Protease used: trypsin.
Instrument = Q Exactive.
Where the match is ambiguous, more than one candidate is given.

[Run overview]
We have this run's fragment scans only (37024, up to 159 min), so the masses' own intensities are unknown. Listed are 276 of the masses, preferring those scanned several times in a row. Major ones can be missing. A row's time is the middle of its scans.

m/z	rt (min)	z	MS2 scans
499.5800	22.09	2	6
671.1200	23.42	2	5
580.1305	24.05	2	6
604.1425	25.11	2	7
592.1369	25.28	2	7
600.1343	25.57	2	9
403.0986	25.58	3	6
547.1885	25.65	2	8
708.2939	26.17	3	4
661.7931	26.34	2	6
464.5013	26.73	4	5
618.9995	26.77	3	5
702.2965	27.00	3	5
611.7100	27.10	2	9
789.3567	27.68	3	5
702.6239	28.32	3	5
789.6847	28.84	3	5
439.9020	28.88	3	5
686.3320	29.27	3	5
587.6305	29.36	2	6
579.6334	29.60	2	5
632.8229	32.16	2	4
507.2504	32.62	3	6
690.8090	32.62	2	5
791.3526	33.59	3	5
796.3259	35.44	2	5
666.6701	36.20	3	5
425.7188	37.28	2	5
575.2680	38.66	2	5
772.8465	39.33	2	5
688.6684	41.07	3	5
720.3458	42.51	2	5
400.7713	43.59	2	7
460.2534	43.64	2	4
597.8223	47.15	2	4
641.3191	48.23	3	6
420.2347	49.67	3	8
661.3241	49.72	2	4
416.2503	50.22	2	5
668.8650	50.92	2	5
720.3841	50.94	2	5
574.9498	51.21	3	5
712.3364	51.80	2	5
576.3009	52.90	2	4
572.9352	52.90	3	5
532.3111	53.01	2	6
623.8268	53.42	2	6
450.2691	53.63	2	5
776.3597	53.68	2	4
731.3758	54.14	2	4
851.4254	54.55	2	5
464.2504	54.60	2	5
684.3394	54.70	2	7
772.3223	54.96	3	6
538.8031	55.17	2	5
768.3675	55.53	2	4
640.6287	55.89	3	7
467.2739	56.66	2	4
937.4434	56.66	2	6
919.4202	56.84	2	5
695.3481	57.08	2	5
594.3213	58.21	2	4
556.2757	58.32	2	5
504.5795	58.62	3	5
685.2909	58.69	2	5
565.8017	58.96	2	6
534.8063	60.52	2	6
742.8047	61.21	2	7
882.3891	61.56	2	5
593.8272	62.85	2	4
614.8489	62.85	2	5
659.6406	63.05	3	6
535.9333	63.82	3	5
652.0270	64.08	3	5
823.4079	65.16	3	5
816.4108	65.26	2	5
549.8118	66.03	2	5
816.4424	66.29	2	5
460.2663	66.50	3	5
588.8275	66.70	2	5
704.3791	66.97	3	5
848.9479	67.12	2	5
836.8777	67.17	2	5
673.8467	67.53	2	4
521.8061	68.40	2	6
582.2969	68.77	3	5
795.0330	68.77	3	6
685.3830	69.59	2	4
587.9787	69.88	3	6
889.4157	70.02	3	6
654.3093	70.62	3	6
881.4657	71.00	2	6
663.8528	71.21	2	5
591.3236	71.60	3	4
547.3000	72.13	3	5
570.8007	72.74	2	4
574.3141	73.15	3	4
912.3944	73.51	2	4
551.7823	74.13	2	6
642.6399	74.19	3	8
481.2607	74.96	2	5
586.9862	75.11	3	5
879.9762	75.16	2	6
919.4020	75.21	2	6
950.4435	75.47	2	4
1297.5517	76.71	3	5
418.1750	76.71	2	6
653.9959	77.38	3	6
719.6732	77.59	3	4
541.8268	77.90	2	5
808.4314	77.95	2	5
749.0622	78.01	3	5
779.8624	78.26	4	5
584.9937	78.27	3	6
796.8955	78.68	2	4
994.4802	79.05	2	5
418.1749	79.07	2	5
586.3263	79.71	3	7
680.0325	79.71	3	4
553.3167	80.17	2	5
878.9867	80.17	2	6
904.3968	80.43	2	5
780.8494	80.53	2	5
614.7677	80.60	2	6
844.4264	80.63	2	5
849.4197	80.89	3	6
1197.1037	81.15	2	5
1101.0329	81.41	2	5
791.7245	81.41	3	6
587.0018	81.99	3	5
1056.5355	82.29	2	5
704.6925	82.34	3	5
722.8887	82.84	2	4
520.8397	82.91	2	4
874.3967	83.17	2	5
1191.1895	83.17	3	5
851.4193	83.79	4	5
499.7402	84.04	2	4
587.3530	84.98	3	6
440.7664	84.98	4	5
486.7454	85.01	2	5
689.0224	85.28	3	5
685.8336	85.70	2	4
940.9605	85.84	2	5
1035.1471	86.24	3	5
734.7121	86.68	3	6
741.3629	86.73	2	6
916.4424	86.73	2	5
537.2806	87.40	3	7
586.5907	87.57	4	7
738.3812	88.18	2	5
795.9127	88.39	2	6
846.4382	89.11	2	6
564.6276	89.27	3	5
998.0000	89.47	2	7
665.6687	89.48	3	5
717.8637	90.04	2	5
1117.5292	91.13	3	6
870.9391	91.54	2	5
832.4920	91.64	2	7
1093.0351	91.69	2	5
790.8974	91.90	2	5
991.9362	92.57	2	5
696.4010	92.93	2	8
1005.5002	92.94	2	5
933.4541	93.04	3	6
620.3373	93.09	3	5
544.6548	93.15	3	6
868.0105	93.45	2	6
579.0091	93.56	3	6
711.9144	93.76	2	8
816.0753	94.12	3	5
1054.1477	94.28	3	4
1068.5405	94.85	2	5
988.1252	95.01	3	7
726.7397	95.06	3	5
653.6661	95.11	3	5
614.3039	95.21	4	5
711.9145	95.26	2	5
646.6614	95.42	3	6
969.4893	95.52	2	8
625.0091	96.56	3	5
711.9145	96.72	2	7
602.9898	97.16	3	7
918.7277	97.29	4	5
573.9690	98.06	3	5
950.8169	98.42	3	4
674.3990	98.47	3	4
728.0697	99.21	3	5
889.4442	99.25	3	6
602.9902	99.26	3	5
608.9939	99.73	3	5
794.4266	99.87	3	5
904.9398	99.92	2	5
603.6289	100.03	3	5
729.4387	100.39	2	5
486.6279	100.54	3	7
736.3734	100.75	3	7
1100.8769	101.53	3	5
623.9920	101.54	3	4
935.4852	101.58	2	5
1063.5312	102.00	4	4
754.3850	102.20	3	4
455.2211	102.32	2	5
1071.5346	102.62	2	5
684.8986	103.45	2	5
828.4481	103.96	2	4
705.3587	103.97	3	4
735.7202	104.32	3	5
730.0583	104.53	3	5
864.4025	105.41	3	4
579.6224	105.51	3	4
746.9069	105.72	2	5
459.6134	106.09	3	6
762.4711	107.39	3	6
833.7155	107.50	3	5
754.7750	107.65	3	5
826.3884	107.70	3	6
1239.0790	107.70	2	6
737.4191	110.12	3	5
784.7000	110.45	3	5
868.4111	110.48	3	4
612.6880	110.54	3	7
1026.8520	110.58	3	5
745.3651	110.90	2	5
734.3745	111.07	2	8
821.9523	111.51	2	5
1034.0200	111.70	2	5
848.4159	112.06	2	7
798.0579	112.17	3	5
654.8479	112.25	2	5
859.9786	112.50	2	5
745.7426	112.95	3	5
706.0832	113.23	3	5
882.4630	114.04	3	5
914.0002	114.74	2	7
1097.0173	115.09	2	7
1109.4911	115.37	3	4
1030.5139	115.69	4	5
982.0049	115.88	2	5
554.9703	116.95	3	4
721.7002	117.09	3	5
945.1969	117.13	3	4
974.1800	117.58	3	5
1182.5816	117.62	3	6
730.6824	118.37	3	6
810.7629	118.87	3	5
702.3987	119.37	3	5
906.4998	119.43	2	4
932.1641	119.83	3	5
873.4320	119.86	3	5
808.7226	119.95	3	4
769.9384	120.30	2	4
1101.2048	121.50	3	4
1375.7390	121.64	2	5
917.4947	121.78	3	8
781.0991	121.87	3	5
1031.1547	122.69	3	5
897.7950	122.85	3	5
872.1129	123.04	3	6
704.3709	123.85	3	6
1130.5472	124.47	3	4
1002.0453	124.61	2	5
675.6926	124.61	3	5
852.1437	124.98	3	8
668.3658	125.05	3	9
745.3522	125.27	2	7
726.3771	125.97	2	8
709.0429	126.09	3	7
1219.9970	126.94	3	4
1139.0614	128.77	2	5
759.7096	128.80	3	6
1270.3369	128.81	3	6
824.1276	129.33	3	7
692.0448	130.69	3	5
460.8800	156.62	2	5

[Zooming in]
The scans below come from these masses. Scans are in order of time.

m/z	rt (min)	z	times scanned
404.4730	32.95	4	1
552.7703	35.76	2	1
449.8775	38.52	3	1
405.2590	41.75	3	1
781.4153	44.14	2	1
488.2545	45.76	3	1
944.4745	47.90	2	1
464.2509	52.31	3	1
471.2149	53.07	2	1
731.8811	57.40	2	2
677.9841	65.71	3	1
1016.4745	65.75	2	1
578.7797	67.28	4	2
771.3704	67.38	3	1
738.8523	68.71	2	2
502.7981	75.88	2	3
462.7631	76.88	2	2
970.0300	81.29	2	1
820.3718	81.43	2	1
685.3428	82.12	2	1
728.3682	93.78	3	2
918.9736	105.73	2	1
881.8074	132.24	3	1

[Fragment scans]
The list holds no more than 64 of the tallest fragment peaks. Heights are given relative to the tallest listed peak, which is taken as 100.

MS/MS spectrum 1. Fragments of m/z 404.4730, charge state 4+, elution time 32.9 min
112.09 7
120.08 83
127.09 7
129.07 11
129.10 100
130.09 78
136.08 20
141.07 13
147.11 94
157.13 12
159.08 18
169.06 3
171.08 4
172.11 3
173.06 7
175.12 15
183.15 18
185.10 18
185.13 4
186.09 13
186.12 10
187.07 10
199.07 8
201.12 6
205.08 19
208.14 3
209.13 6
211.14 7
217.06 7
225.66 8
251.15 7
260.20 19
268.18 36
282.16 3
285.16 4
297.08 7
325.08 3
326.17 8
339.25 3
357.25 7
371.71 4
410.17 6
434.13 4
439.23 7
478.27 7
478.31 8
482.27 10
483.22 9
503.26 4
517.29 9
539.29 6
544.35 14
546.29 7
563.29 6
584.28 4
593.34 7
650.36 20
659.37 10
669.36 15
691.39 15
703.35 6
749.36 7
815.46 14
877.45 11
What it could be:
#1 KRPLDGAGEGRPSFK (90%)
Assignments: 147.11 y1 | 478.27 y4 | 691.39 y6 | 877.45 y8 | 439.23 y8++ | 503.26 y10++ | 129.10 y1-H2O | 130.09 y1-NH3 | 268.18 b2-NH3 | 478.31 b4-NH3 | 593.34 b5-NH3 | 650.36 b6-NH3 | 129.07 int GA | 159.08 int GE-CO | 169.06 int GE-H2O | 173.06 int DG | 183.15 int PL-CO | 186.09 int GAG | 187.07 int GE | 211.14 int PL | 326.17 int PLD | 482.27 int RPLD | 112.09 imm(R-NH3) | 120.08 imm(F)

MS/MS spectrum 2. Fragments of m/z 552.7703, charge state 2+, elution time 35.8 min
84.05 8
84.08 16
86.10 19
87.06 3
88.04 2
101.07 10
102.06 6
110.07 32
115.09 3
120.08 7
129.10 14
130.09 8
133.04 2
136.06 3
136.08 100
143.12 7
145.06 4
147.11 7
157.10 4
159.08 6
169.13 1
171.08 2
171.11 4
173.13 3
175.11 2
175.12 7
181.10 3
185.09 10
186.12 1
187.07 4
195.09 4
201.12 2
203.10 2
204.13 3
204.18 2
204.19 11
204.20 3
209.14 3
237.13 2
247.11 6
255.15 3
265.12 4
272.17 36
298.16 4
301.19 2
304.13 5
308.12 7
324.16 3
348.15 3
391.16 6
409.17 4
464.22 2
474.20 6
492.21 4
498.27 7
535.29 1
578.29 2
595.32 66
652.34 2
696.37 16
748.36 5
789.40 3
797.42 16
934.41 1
What it could be:
#1 SGYTTPPEPR (99%)
Assignments: 175.12 y1 | 272.17 y2 | 498.27 y4 | 595.32 y5 | 298.16 y5++ | 696.37 y6 | 797.42 y7 | 145.06 b2 | 308.12 b3 | 409.17 b4 | 255.15 y2-NH3 | 578.29 y5-NH3 | 391.16 b4-H2O | 492.21 b5-H2O | 175.11 int TT-CO | 185.09 int TT-H2O | 203.10 int TT | 247.11 int YT-H2O | 265.12 int YT | 324.16 int PPE | 84.05 imm(E-H2O) | 102.06 imm(E) | 136.08 imm(Y)

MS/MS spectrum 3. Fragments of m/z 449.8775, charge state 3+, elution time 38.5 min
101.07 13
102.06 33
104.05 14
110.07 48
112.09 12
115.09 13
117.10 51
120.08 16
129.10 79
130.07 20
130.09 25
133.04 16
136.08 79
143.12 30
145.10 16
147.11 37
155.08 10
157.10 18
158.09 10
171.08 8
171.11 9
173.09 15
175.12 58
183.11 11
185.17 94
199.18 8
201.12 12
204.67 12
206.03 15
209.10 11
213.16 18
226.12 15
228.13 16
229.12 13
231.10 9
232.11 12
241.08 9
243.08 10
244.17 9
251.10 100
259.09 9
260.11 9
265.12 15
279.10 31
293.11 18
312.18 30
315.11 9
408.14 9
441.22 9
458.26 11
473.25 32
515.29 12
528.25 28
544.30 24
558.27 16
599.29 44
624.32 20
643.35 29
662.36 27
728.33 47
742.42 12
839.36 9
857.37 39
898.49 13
What it could be:
#1 VLDYEEASEHR (99%)
Assignments: 175.12 y1 | 312.18 y2 | 441.22 y3 | 528.25 y4 | 599.29 y5 | 728.33 y6 | 857.37 y7 | 213.16 b2 | 158.09 y1-NH3 | 839.36 y7-H2O | 185.17 a2 | 408.14 int DYE | 102.06 imm(E) | 110.07 imm(H) | 112.09 imm(R-NH3) | 136.08 imm(Y)

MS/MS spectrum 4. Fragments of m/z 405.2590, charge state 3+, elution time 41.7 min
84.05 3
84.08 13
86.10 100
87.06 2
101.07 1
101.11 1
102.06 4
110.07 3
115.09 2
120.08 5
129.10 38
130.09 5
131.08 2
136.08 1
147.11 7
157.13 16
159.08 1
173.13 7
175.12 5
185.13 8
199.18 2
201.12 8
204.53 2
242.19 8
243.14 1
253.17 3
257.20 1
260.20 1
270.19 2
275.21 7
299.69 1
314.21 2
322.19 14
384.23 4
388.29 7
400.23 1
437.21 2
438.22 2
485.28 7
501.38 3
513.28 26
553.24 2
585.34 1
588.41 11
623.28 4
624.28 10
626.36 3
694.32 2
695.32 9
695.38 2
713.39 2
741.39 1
What it could be:
#1 LRNEISILKK (99%)
Assignments: 147.11 y1 | 275.21 y2 | 388.29 y3 | 501.38 y4 | 588.41 y5 | 270.19 b2 | 384.23 b3 | 513.28 b4 | 626.36 b5 | 713.39 b6 | 129.10 y1-H2O | 130.09 y1-NH3 | 257.20 y2-H2O | 253.17 b2-NH3 | 695.38 b6-H2O | 485.28 a4 | 173.13 int IS-CO | 201.12 int IS | 242.19 int LK | 314.21 int ISI | 84.05 imm(E-H2O) | 84.08 imm(K-NH3) | 86.10 imm(L/I) | 87.06 imm(N) | 101.11 imm(K) | 102.06 imm(E)

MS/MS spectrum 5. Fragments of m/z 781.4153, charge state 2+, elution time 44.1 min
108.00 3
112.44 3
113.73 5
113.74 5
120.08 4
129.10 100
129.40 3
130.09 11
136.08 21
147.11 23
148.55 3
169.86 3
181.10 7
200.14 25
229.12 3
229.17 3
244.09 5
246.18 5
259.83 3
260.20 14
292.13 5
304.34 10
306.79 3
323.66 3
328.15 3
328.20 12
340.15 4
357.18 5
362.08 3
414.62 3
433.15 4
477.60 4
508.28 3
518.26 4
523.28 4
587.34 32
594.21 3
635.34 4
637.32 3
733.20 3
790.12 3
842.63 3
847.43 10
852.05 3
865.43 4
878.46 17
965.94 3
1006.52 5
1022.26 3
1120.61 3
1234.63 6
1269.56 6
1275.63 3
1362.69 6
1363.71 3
What it could be:
#1 AKQDLQYQPTELK (99%)
Assignments: 147.11 y1 | 260.20 y2 | 587.34 y5 | 878.46 y7 | 1006.52 y8 | 1234.63 y10 | 1362.69 y11 | 200.14 b2 | 328.20 b3 | 847.43 b7 | 129.10 y1-H2O | 130.09 y1-NH3 | 229.12 int DL | 244.09 int QD | 292.13 int QY | 328.15 int PTE | 357.18 int QDL | 136.08 imm(Y)

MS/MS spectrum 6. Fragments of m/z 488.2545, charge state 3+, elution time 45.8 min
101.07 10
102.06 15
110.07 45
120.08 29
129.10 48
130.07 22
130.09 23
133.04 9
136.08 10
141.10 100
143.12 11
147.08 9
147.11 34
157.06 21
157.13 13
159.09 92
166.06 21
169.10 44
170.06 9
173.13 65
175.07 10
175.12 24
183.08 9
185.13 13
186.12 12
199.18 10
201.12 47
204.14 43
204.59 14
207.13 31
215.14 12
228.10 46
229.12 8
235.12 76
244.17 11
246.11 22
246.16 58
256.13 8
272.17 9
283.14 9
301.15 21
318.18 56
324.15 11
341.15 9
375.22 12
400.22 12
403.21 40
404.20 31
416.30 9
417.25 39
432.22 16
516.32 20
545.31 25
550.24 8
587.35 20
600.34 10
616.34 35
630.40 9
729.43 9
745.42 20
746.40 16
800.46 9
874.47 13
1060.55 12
What it could be:
#1 PAPHWEGTAVVNGK (99%)
Assignments: 147.11 y1 | 204.14 y2 | 318.18 y3 | 417.25 y4 | 516.32 y5 | 587.35 y6 | 745.42 y8 | 874.47 y9 | 1060.55 y10 | 432.22 y12+++ | 169.10 b2 | 403.21 b4 | 129.10 y1-H2O | 130.09 y1-NH3 | 186.12 y2-H2O | 301.15 y3-NH3 | 400.22 y4-NH3 | 141.10 a2 | 375.22 a4 | 207.13 int PH-CO | 235.12 int PH | 324.15 int HW | 550.24 int PHWE | 102.06 imm(E) | 110.07 imm(H) | 159.09 imm(W)

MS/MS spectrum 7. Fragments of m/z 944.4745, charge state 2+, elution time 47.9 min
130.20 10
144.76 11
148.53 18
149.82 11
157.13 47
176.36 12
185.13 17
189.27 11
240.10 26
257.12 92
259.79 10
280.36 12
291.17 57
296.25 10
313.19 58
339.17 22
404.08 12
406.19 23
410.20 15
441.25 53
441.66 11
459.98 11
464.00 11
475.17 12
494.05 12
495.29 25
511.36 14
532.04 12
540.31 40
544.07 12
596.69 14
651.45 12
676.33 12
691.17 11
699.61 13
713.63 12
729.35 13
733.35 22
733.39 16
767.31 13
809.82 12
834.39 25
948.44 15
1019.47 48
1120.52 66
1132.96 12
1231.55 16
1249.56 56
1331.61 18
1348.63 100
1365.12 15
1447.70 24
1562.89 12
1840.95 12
What it could be:
#1 AIQQVVETANTGGGGVDSGK (99%)
Assignments: 291.17 y3 | 406.19 y4 | 676.33 y8 | 733.35 y9 | 834.39 y10 | 948.44 y11 | 1019.47 y12 | 1120.52 y13 | 1249.56 y14 | 1348.63 y15 | 1447.70 y16 | 185.13 b2 | 313.19 b3 | 441.25 b4 | 540.31 b5 | 1231.55 y14-H2O | 1331.61 y15-NH3 | 157.13 a2 | 257.12 int QQ

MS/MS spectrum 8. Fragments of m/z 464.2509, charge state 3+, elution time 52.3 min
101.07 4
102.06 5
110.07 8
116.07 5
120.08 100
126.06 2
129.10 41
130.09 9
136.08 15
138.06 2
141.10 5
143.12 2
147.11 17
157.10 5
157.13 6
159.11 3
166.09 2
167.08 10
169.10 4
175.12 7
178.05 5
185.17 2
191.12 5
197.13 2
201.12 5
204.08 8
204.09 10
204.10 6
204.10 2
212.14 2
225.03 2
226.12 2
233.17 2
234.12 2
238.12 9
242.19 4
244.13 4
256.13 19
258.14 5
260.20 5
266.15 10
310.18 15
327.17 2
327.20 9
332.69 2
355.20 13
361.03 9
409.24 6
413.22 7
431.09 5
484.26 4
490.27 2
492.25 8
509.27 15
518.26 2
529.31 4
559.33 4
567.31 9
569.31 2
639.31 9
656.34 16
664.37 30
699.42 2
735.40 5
What it could be:
#1 DKPPAFAPSAVYK (99%)
Assignments: 147.11 y1 | 310.18 y2 | 409.24 y3 | 567.31 y5 | 664.37 y6 | 332.69 y6++ | 735.40 y7 | 244.13 b2 | 509.27 b5 | 656.34 b6 | 129.10 y1-H2O | 130.09 y1-NH3 | 226.12 b2-H2O | 492.25 b5-NH3 | 639.31 b6-NH3 | 141.10 int PA-CO | 169.10 int PA | 238.12 int APS-H2O | 256.13 int APS | 258.14 int SAV | 266.15 int PPA | 327.17 int APSA | 355.20 int PSAV | 413.22 int PPAF | 484.26 int PPAFA | 518.26 int PSAVY | 120.08 imm(F) | 136.08 imm(Y)

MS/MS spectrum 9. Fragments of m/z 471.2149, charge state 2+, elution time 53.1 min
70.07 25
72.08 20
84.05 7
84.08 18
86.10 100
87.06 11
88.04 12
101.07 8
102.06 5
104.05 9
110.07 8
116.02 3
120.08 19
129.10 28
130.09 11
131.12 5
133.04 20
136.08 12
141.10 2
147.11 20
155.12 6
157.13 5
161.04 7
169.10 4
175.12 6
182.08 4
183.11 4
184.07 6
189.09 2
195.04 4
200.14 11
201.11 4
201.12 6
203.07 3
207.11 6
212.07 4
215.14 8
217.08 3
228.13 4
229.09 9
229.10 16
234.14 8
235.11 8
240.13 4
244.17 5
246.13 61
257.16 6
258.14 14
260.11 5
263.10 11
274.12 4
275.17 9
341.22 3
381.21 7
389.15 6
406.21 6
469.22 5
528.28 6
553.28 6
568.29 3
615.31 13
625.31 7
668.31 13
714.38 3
What it could be:
#1 C(cam)IDFMQK (98%)
Assignments: 147.11 y1 | 275.17 y2 | 406.21 y3 | 553.28 y4 | 668.31 y5 | 274.12 b2 | 389.15 b3 | 129.10 y1-H2O | 130.09 y1-NH3 | 257.16 y2-H2O | 258.14 y2-NH3 | 133.04 a1 | 246.13 a2 | 235.11 int DF-CO | 260.11 int MQ | 263.10 int DF | 84.05 imm(Q-NH3) | 84.08 imm(K-NH3) | 86.10 imm(L/I) | 88.04 imm(D) | 101.07 imm(Q) | 104.05 imm(M) | 120.08 imm(F)

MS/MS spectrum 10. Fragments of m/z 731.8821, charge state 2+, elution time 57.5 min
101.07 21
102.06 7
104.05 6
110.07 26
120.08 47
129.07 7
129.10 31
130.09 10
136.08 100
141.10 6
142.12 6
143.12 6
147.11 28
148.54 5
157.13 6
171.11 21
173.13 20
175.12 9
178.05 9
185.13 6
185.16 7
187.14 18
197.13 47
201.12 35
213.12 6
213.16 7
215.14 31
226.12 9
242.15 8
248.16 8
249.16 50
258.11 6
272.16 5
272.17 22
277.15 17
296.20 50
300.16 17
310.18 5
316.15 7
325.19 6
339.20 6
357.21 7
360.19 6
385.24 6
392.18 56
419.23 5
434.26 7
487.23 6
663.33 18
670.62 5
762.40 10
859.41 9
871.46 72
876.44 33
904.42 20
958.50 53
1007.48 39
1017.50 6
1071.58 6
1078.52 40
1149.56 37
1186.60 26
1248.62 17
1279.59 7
What it could be:
#1 LTVAAMNVNDSVTK (99%)
Assignments: 147.11 y1 | 248.16 y2 | 434.26 y4 | 663.33 y6 | 762.40 y7 | 876.44 y8 | 1007.48 y9 | 1078.52 y10 | 1149.56 y11 | 1248.62 y12 | 215.14 b2 | 385.24 b4 | 129.10 y1-H2O | 130.09 y1-NH3 | 859.41 y8-NH3 | 197.13 b2-H2O | 296.20 b3-H2O | 187.14 a2 | 242.15 int VAA | 272.16 int TVA | 104.05 imm(M)

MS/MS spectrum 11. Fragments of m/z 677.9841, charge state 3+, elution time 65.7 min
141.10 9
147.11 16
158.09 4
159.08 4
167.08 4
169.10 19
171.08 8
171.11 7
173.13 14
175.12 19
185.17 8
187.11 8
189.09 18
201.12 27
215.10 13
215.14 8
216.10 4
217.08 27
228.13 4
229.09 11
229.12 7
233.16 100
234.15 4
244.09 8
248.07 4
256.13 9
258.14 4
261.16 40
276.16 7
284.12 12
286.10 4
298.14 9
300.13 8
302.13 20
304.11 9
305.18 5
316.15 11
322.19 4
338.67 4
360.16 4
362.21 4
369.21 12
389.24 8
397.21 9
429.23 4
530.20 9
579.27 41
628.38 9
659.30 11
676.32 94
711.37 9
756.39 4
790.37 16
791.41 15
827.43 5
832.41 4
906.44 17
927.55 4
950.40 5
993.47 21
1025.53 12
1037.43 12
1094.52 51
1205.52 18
What it could be:
#1 VDSLLNNAPASC(cam)NPPC(cam)FR (99%)
Assignments: 175.12 y1 | 322.19 y2 | 579.27 y4 | 676.32 y5 | 338.67 y5++ | 790.37 y6 | 950.40 y7 | 1037.43 y8 | 1205.52 y10 | 215.10 b2 | 302.13 b3 | 756.39 b7 | 827.43 b8 | 158.09 y1-NH3 | 659.30 y5-NH3 | 284.12 b3-H2O | 397.21 b4-H2O | 187.11 a2 | 256.13 int PAS | 298.14 int DSL-H2O | 300.13 int NNA | 316.15 int DSL | 429.23 int DSLL | 530.20 int PASC(cam)N

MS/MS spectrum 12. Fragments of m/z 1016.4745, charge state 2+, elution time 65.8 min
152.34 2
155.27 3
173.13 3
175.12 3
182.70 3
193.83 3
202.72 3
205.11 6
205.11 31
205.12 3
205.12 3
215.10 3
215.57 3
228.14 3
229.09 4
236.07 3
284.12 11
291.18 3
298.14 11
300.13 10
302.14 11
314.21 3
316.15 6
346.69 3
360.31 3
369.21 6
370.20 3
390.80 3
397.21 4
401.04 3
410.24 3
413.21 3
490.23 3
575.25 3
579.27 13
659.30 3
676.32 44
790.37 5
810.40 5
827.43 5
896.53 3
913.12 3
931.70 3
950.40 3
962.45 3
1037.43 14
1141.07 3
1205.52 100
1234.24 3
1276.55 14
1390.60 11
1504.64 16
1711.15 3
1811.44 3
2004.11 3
The same neutral mass as scan 11, in a different charge state and at about the same time. Recurring here: that scan's b8, y1, y4, y5, y6, y7, y8 and y10.
What it could be:
#1 VDSLLNNAPASC(cam)NPPC(cam)FR (99%)
Assignments: 175.12 y1 | 579.27 y4 | 676.32 y5 | 790.37 y6 | 950.40 y7 | 1037.43 y8 | 1205.52 y10 | 1276.55 y11 | 1390.60 y12 | 1504.64 y13 | 215.10 b2 | 302.14 b3 | 827.43 b8 | 659.30 y5-NH3 | 284.12 b3-H2O | 397.21 b4-H2O | 810.40 b8-NH3 | 228.14 int LN | 229.09 int NN | 298.14 int DSL-H2O | 300.13 int NNA | 314.21 int SLL | 316.15 int DSL | 413.21 int LNNA

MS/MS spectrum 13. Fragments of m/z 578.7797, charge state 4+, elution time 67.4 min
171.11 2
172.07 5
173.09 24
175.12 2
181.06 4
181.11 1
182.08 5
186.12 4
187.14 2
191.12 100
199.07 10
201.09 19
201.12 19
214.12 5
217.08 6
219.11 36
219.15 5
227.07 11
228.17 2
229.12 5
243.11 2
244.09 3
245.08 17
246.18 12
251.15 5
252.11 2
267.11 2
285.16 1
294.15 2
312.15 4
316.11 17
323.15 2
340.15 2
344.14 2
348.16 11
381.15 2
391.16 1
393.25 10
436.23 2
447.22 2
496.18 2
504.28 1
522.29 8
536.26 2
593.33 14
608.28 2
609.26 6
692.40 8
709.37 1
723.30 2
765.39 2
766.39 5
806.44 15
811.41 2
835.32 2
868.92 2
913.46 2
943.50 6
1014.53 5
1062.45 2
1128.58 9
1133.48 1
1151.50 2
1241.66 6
What it could be:
#1 FAEDLDNEHLNAHNVAEFVK (99%)
Assignments: 246.18 y2 | 393.25 y3 | 522.29 y4 | 593.33 y5 | 692.40 y6 | 806.44 y7 | 943.50 y8 | 1014.53 y9 | 1128.58 y10 | 1241.66 y11 | 811.41 y14++ | 868.92 y15++ | 219.11 b2 | 348.16 b3 | 228.17 y2-H2O | 504.28 y4-H2O | 191.12 a2 | 171.11 int VA | 173.09 int AE-CO | 186.12 int NV-CO | 201.09 int AE | 201.12 int DL-CO | 214.12 int NV | 217.08 int ED-CO | 227.07 int ED-H2O | 229.12 int DL | 244.09 int NE | 245.08 int ED | 251.15 int HL | 252.11 int HN | 267.11 int EH | 285.16 int NVA | 316.11 int AED | 323.15 int NAH | 344.14 int DLD | 381.15 int NEH | 436.23 int HLNA | 447.22 int VAEF | 496.18 int DNEH

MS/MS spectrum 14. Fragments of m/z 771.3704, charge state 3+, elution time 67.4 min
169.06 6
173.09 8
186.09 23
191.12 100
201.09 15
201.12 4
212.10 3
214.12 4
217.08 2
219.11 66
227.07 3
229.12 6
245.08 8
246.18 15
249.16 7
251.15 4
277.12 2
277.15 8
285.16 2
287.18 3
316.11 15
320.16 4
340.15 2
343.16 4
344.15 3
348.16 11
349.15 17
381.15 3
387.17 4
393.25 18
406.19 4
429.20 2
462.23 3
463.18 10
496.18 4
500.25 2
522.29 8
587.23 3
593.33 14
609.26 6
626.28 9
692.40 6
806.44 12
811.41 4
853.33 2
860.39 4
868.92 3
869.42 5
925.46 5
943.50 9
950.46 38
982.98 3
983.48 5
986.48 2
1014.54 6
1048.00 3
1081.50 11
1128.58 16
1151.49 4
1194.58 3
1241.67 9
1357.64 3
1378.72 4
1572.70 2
Same neutral mass as scan 13, in a different charge state and at about the same time. Recurring here: scan 13's y6, y7, y8, y9, y10, y11, y14++ and y15++.
What it could be:
#1 FAEDLDNEHLNAHNVAEFVK (99%)
Assignments: 246.18 y2 | 393.25 y3 | 522.29 y4 | 593.33 y5 | 692.40 y6 | 806.44 y7 | 943.50 y8 | 1014.54 y9 | 1128.58 y10 | 1241.67 y11 | 1378.72 y12 | 811.41 y14++ | 868.92 y15++ | 925.46 y16++ | 982.98 y17++ | 219.11 b2 | 348.16 b3 | 463.18 b4 | 860.39 b15++ | 191.12 a2 | 320.16 a3 | 173.09 int AE-CO | 186.09 int NA | 201.09 int AE | 201.12 int DL-CO | 214.12 int NV | 217.08 int ED-CO | 227.07 int ED-H2O | 229.12 int DL | 245.08 int ED | 251.15 int HL | 277.12 int EF | 285.16 int NVA | 316.11 int AED | 343.16 int LDN | 344.15 int DLD | 381.15 int NEH | 429.20 int AEDL | 496.18 int DNEH | 869.42 y15++ isotope | 983.48 y17++ isotope

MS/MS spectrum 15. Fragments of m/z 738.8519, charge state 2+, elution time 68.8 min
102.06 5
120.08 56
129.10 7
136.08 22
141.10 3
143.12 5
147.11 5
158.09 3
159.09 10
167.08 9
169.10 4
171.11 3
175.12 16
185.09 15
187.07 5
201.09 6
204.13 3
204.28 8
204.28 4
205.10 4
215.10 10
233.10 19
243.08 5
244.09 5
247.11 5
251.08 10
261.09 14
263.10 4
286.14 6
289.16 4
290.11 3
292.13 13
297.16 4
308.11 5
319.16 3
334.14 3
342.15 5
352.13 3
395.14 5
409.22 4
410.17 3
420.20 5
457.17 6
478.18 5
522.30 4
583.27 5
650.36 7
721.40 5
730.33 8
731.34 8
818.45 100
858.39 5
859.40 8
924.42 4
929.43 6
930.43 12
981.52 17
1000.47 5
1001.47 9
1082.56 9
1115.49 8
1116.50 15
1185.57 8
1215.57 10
What it could be:
#1 SGFCTYPAGAIAYR (99%)
Assignments: 175.12 y1 | 409.22 y3 | 522.30 y4 | 650.36 y6 | 721.40 y7 | 818.45 y8 | 981.52 y9 | 1082.56 y10 | 1185.57 y11 | 292.13 b3 | 395.14 b4 | 158.09 y1-NH3 | 478.18 b5-H2O | 730.33 parent-NH3++ | 141.10 int PA-CO | 169.10 int PA | 205.10 int GF | 251.08 int FC | 297.16 int PAGA | 308.11 int GFC | 352.13 int FCT | 120.08 imm(F) | 136.08 imm(Y)

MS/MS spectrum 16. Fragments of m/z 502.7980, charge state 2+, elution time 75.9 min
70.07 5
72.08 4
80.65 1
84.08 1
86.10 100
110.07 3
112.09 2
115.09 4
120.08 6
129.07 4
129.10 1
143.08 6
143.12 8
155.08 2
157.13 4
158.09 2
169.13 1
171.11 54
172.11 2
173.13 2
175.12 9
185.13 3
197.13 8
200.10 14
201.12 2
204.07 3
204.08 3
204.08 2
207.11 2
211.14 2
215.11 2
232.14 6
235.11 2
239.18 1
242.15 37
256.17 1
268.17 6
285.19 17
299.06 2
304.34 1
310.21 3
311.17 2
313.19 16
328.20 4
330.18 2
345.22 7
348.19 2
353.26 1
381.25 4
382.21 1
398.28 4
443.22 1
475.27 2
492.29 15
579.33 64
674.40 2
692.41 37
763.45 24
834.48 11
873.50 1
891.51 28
What it could be:
#1 LGAALSFLGR (99%)
Assignments: 175.12 y1 | 232.14 y2 | 345.22 y3 | 492.29 y4 | 579.33 y5 | 692.41 y6 | 763.45 y7 | 834.48 y8 | 891.51 y9 | 171.11 b2 | 242.15 b3 | 313.19 b4 | 158.09 y1-NH3 | 215.11 y2-NH3 | 328.20 y3-NH3 | 475.27 y4-NH3 | 674.40 y6-H2O | 873.50 y9-H2O | 143.12 a2 | 285.19 a4 | 115.09 int AA-CO | 129.07 int GA | 143.08 int AA | 157.13 int AL-CO | 173.13 int LS-CO | 185.13 int AL | 200.10 int GAA | 201.12 int LS | 207.11 int SF-CO | 235.11 int SF | 256.17 int AAL | 330.18 int LSF-H2O | 348.19 int LSF | 86.10 imm(L/I) | 112.09 imm(R-NH3) | 120.08 imm(F)

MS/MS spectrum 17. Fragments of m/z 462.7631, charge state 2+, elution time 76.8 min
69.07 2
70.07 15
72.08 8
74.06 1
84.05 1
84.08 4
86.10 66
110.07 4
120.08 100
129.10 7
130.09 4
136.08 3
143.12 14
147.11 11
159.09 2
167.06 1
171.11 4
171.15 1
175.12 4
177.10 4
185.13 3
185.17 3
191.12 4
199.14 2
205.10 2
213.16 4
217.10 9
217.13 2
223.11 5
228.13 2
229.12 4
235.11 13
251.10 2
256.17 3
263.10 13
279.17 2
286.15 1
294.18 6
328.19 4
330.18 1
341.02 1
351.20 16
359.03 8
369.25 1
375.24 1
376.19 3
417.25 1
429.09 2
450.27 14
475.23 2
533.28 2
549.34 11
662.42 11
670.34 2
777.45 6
What it could be:
#1 FDIVVGFK (99%)
Assignments: 147.11 y1 | 294.18 y2 | 351.20 y3 | 450.27 y4 | 549.34 y5 | 662.42 y6 | 777.45 y7 | 263.10 b2 | 376.19 b3 | 129.10 y1-H2O | 130.09 y1-NH3 | 235.11 a2 | 171.15 int VV-CO | 177.10 int GF-CO | 185.17 int IV-CO | 199.14 int VV | 205.10 int GF | 213.16 int IV | 229.12 int DI | 256.17 int VVG | 328.19 int DIV | 369.25 int IVVG | 72.08 imm(V) | 84.08 imm(K-NH3) | 86.10 imm(L/I) | 120.08 imm(F)

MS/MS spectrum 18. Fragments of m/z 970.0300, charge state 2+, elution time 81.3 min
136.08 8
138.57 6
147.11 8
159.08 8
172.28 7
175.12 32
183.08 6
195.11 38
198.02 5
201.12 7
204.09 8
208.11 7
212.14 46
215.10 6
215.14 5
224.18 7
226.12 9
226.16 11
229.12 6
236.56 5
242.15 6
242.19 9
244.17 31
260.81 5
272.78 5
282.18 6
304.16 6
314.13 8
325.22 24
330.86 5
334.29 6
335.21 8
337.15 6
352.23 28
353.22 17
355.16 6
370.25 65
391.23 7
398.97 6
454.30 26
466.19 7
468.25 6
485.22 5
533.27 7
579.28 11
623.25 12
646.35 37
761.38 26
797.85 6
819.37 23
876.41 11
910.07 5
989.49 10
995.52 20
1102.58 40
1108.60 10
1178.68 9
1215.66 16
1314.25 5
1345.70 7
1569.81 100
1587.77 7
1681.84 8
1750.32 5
What it could be:
#1 KLQPQEIIIDDLTQER (99%)
Assignments: 175.12 y1 | 304.16 y2 | 533.27 y4 | 646.35 y5 | 761.38 y6 | 876.41 y7 | 989.49 y8 | 1102.58 y9 | 1215.66 y10 | 1569.81 y13 | 242.19 b2 | 370.25 b3 | 1178.68 b10 | 224.18 b2-H2O | 352.23 b3-H2O | 353.22 b3-NH3 | 201.12 int ID-CO | 215.14 int LT | 226.12 int QP | 229.12 int ID | 242.15 int LQ | 337.15 int PQE-H2O | 355.16 int PQE | 468.25 int PQEI

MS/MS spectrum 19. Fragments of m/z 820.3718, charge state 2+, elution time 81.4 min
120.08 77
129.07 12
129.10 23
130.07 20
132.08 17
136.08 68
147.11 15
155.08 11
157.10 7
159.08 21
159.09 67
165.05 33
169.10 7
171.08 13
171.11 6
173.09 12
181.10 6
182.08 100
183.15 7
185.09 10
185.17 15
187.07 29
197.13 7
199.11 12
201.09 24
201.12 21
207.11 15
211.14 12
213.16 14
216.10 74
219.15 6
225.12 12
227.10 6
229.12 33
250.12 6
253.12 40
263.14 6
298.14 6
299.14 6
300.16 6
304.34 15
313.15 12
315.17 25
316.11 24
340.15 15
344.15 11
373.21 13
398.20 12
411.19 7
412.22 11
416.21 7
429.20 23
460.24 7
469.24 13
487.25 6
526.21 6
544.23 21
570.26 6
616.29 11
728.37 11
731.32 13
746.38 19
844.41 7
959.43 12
What it could be:
#1 TNVTAEDLDAELDAY (99%)
Assignments: 182.08 y1 | 253.12 y2 | 216.10 b2 | 315.17 b3 | 416.21 b4 | 487.25 b5 | 616.29 b6 | 731.32 b7 | 844.41 b8 | 959.43 b9 | 298.14 b3-NH3 | 398.20 b4-H2O | 469.24 b5-H2O | 300.16 int LDA | 316.11 int AED | 344.15 int DLD | 429.20 int AEDL | 136.08 imm(Y)

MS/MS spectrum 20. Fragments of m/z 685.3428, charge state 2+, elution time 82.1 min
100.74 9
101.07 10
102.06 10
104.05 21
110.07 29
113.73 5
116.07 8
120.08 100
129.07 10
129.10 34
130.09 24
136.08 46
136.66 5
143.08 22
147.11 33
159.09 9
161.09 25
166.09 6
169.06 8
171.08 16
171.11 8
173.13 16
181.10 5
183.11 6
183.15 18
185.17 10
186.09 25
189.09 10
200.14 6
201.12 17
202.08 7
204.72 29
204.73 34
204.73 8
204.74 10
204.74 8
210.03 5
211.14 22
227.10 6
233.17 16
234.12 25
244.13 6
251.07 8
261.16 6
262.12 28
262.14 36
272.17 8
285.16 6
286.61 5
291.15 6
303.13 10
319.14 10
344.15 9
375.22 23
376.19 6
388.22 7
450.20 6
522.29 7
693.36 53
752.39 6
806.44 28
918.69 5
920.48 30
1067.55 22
What it could be:
#1 TSNFNLGNFLDK (99%)
Assignments: 147.11 y1 | 262.14 y2 | 375.22 y3 | 522.29 y4 | 693.36 y6 | 806.44 y7 | 920.48 y8 | 1067.55 y9 | 189.09 b2 | 303.13 b3 | 450.20 b4 | 129.10 y1-H2O | 130.09 y1-NH3 | 244.13 y2-H2O | 171.08 b2-H2O | 161.09 a2 | 171.11 int LG | 202.08 int SN | 233.17 int FL-CO | 234.12 int NF-CO | 261.16 int FL | 262.12 int NF | 285.16 int NLG | 319.14 int GNF | 376.19 int FLD | 120.08 imm(F)

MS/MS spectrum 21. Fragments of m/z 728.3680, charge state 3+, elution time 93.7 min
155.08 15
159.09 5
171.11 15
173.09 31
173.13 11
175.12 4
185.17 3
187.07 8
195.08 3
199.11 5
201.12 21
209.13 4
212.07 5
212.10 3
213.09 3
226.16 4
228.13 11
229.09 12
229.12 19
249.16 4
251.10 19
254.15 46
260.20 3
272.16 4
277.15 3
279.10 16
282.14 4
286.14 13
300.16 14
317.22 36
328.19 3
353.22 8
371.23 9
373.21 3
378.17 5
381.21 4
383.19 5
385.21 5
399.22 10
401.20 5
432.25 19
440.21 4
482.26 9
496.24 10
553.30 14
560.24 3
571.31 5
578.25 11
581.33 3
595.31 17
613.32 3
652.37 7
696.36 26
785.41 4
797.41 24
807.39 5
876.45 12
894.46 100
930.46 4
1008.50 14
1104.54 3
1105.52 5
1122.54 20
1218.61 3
What it could be: not identified

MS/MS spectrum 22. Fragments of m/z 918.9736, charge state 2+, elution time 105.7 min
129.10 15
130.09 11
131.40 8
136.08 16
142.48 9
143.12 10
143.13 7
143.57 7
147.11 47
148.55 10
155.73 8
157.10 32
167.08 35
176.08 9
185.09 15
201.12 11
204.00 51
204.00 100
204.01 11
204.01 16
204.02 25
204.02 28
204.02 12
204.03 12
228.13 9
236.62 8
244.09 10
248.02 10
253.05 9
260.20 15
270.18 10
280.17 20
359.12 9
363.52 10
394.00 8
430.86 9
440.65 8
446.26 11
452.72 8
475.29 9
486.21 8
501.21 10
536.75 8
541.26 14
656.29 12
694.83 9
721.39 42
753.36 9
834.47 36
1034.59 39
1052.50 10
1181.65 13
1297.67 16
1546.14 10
What it could be:
#1 PSLNEDFSILGFADAIK (99%)
Assignments: 147.11 y1 | 260.20 y2 | 446.26 y4 | 721.39 y7 | 834.47 y8 | 1034.59 y10 | 1181.65 y11 | 185.09 b2 | 541.26 b5 | 656.29 b6 | 129.10 y1-H2O | 130.09 y1-NH3 | 167.08 b2-H2O | 280.17 b3-H2O | 157.10 a2 | 270.18 a3 | 359.12 int NED

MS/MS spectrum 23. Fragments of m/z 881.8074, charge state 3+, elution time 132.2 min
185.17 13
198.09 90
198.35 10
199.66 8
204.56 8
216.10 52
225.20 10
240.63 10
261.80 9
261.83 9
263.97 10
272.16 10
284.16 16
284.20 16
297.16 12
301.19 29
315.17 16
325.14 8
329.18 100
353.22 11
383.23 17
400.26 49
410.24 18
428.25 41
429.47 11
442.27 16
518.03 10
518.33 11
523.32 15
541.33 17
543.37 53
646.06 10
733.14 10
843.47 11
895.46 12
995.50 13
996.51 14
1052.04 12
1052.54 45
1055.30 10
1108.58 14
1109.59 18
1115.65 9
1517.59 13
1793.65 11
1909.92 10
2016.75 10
What it could be:
#1 GSALVILAEGAEEMEAVITTDVLRR (90%)
Assignments: 543.37 y4 | 895.46 y16++ | 995.50 y18++ | 1052.04 y19++ | 1108.58 y20++ | 216.10 b3 | 329.18 b4 | 428.25 b5 | 541.33 b6 | 843.47 y7-NH3 | 198.09 b3-H2O | 410.24 b5-H2O | 523.32 b6-H2O | 301.19 a4 | 400.26 a5 | 272.16 int SAL | 284.20 int ALV

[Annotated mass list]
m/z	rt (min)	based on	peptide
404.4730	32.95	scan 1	KRPLDGAGEGRPSFK
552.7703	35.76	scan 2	SGYTTPPEPR
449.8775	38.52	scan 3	VLDYEEASEHR
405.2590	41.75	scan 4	LRNEISILKK
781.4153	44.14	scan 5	AKQDLQYQPTELK
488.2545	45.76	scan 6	PAPHWEGTAVVNGK
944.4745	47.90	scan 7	AIQQVVETANTGGGGVDSGK
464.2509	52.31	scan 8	DKPPAFAPSAVYK
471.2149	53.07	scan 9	C(cam)IDFMQK
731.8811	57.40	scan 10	LTVAAMNVNDSVTK
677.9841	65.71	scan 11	VDSLLNNAPASC(cam)NPPC(cam)FR
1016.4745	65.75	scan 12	VDSLLNNAPASC(cam)NPPC(cam)FR
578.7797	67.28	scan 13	FAEDLDNEHLNAHNVAEFVK
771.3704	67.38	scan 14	FAEDLDNEHLNAHNVAEFVK
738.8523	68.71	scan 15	SGFCTYPAGAIAYR
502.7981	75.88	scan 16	LGAALSFLGR
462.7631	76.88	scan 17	FDIVVGFK
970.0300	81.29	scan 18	KLQPQEIIIDDLTQER
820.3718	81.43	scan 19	TNVTAEDLDAELDAY
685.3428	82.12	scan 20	TSNFNLGNFLDK
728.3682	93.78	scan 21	unknown
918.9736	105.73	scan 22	PSLNEDFSILGFADAIK
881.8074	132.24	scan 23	GSALVILAEGAEEMEAVITTDVLRR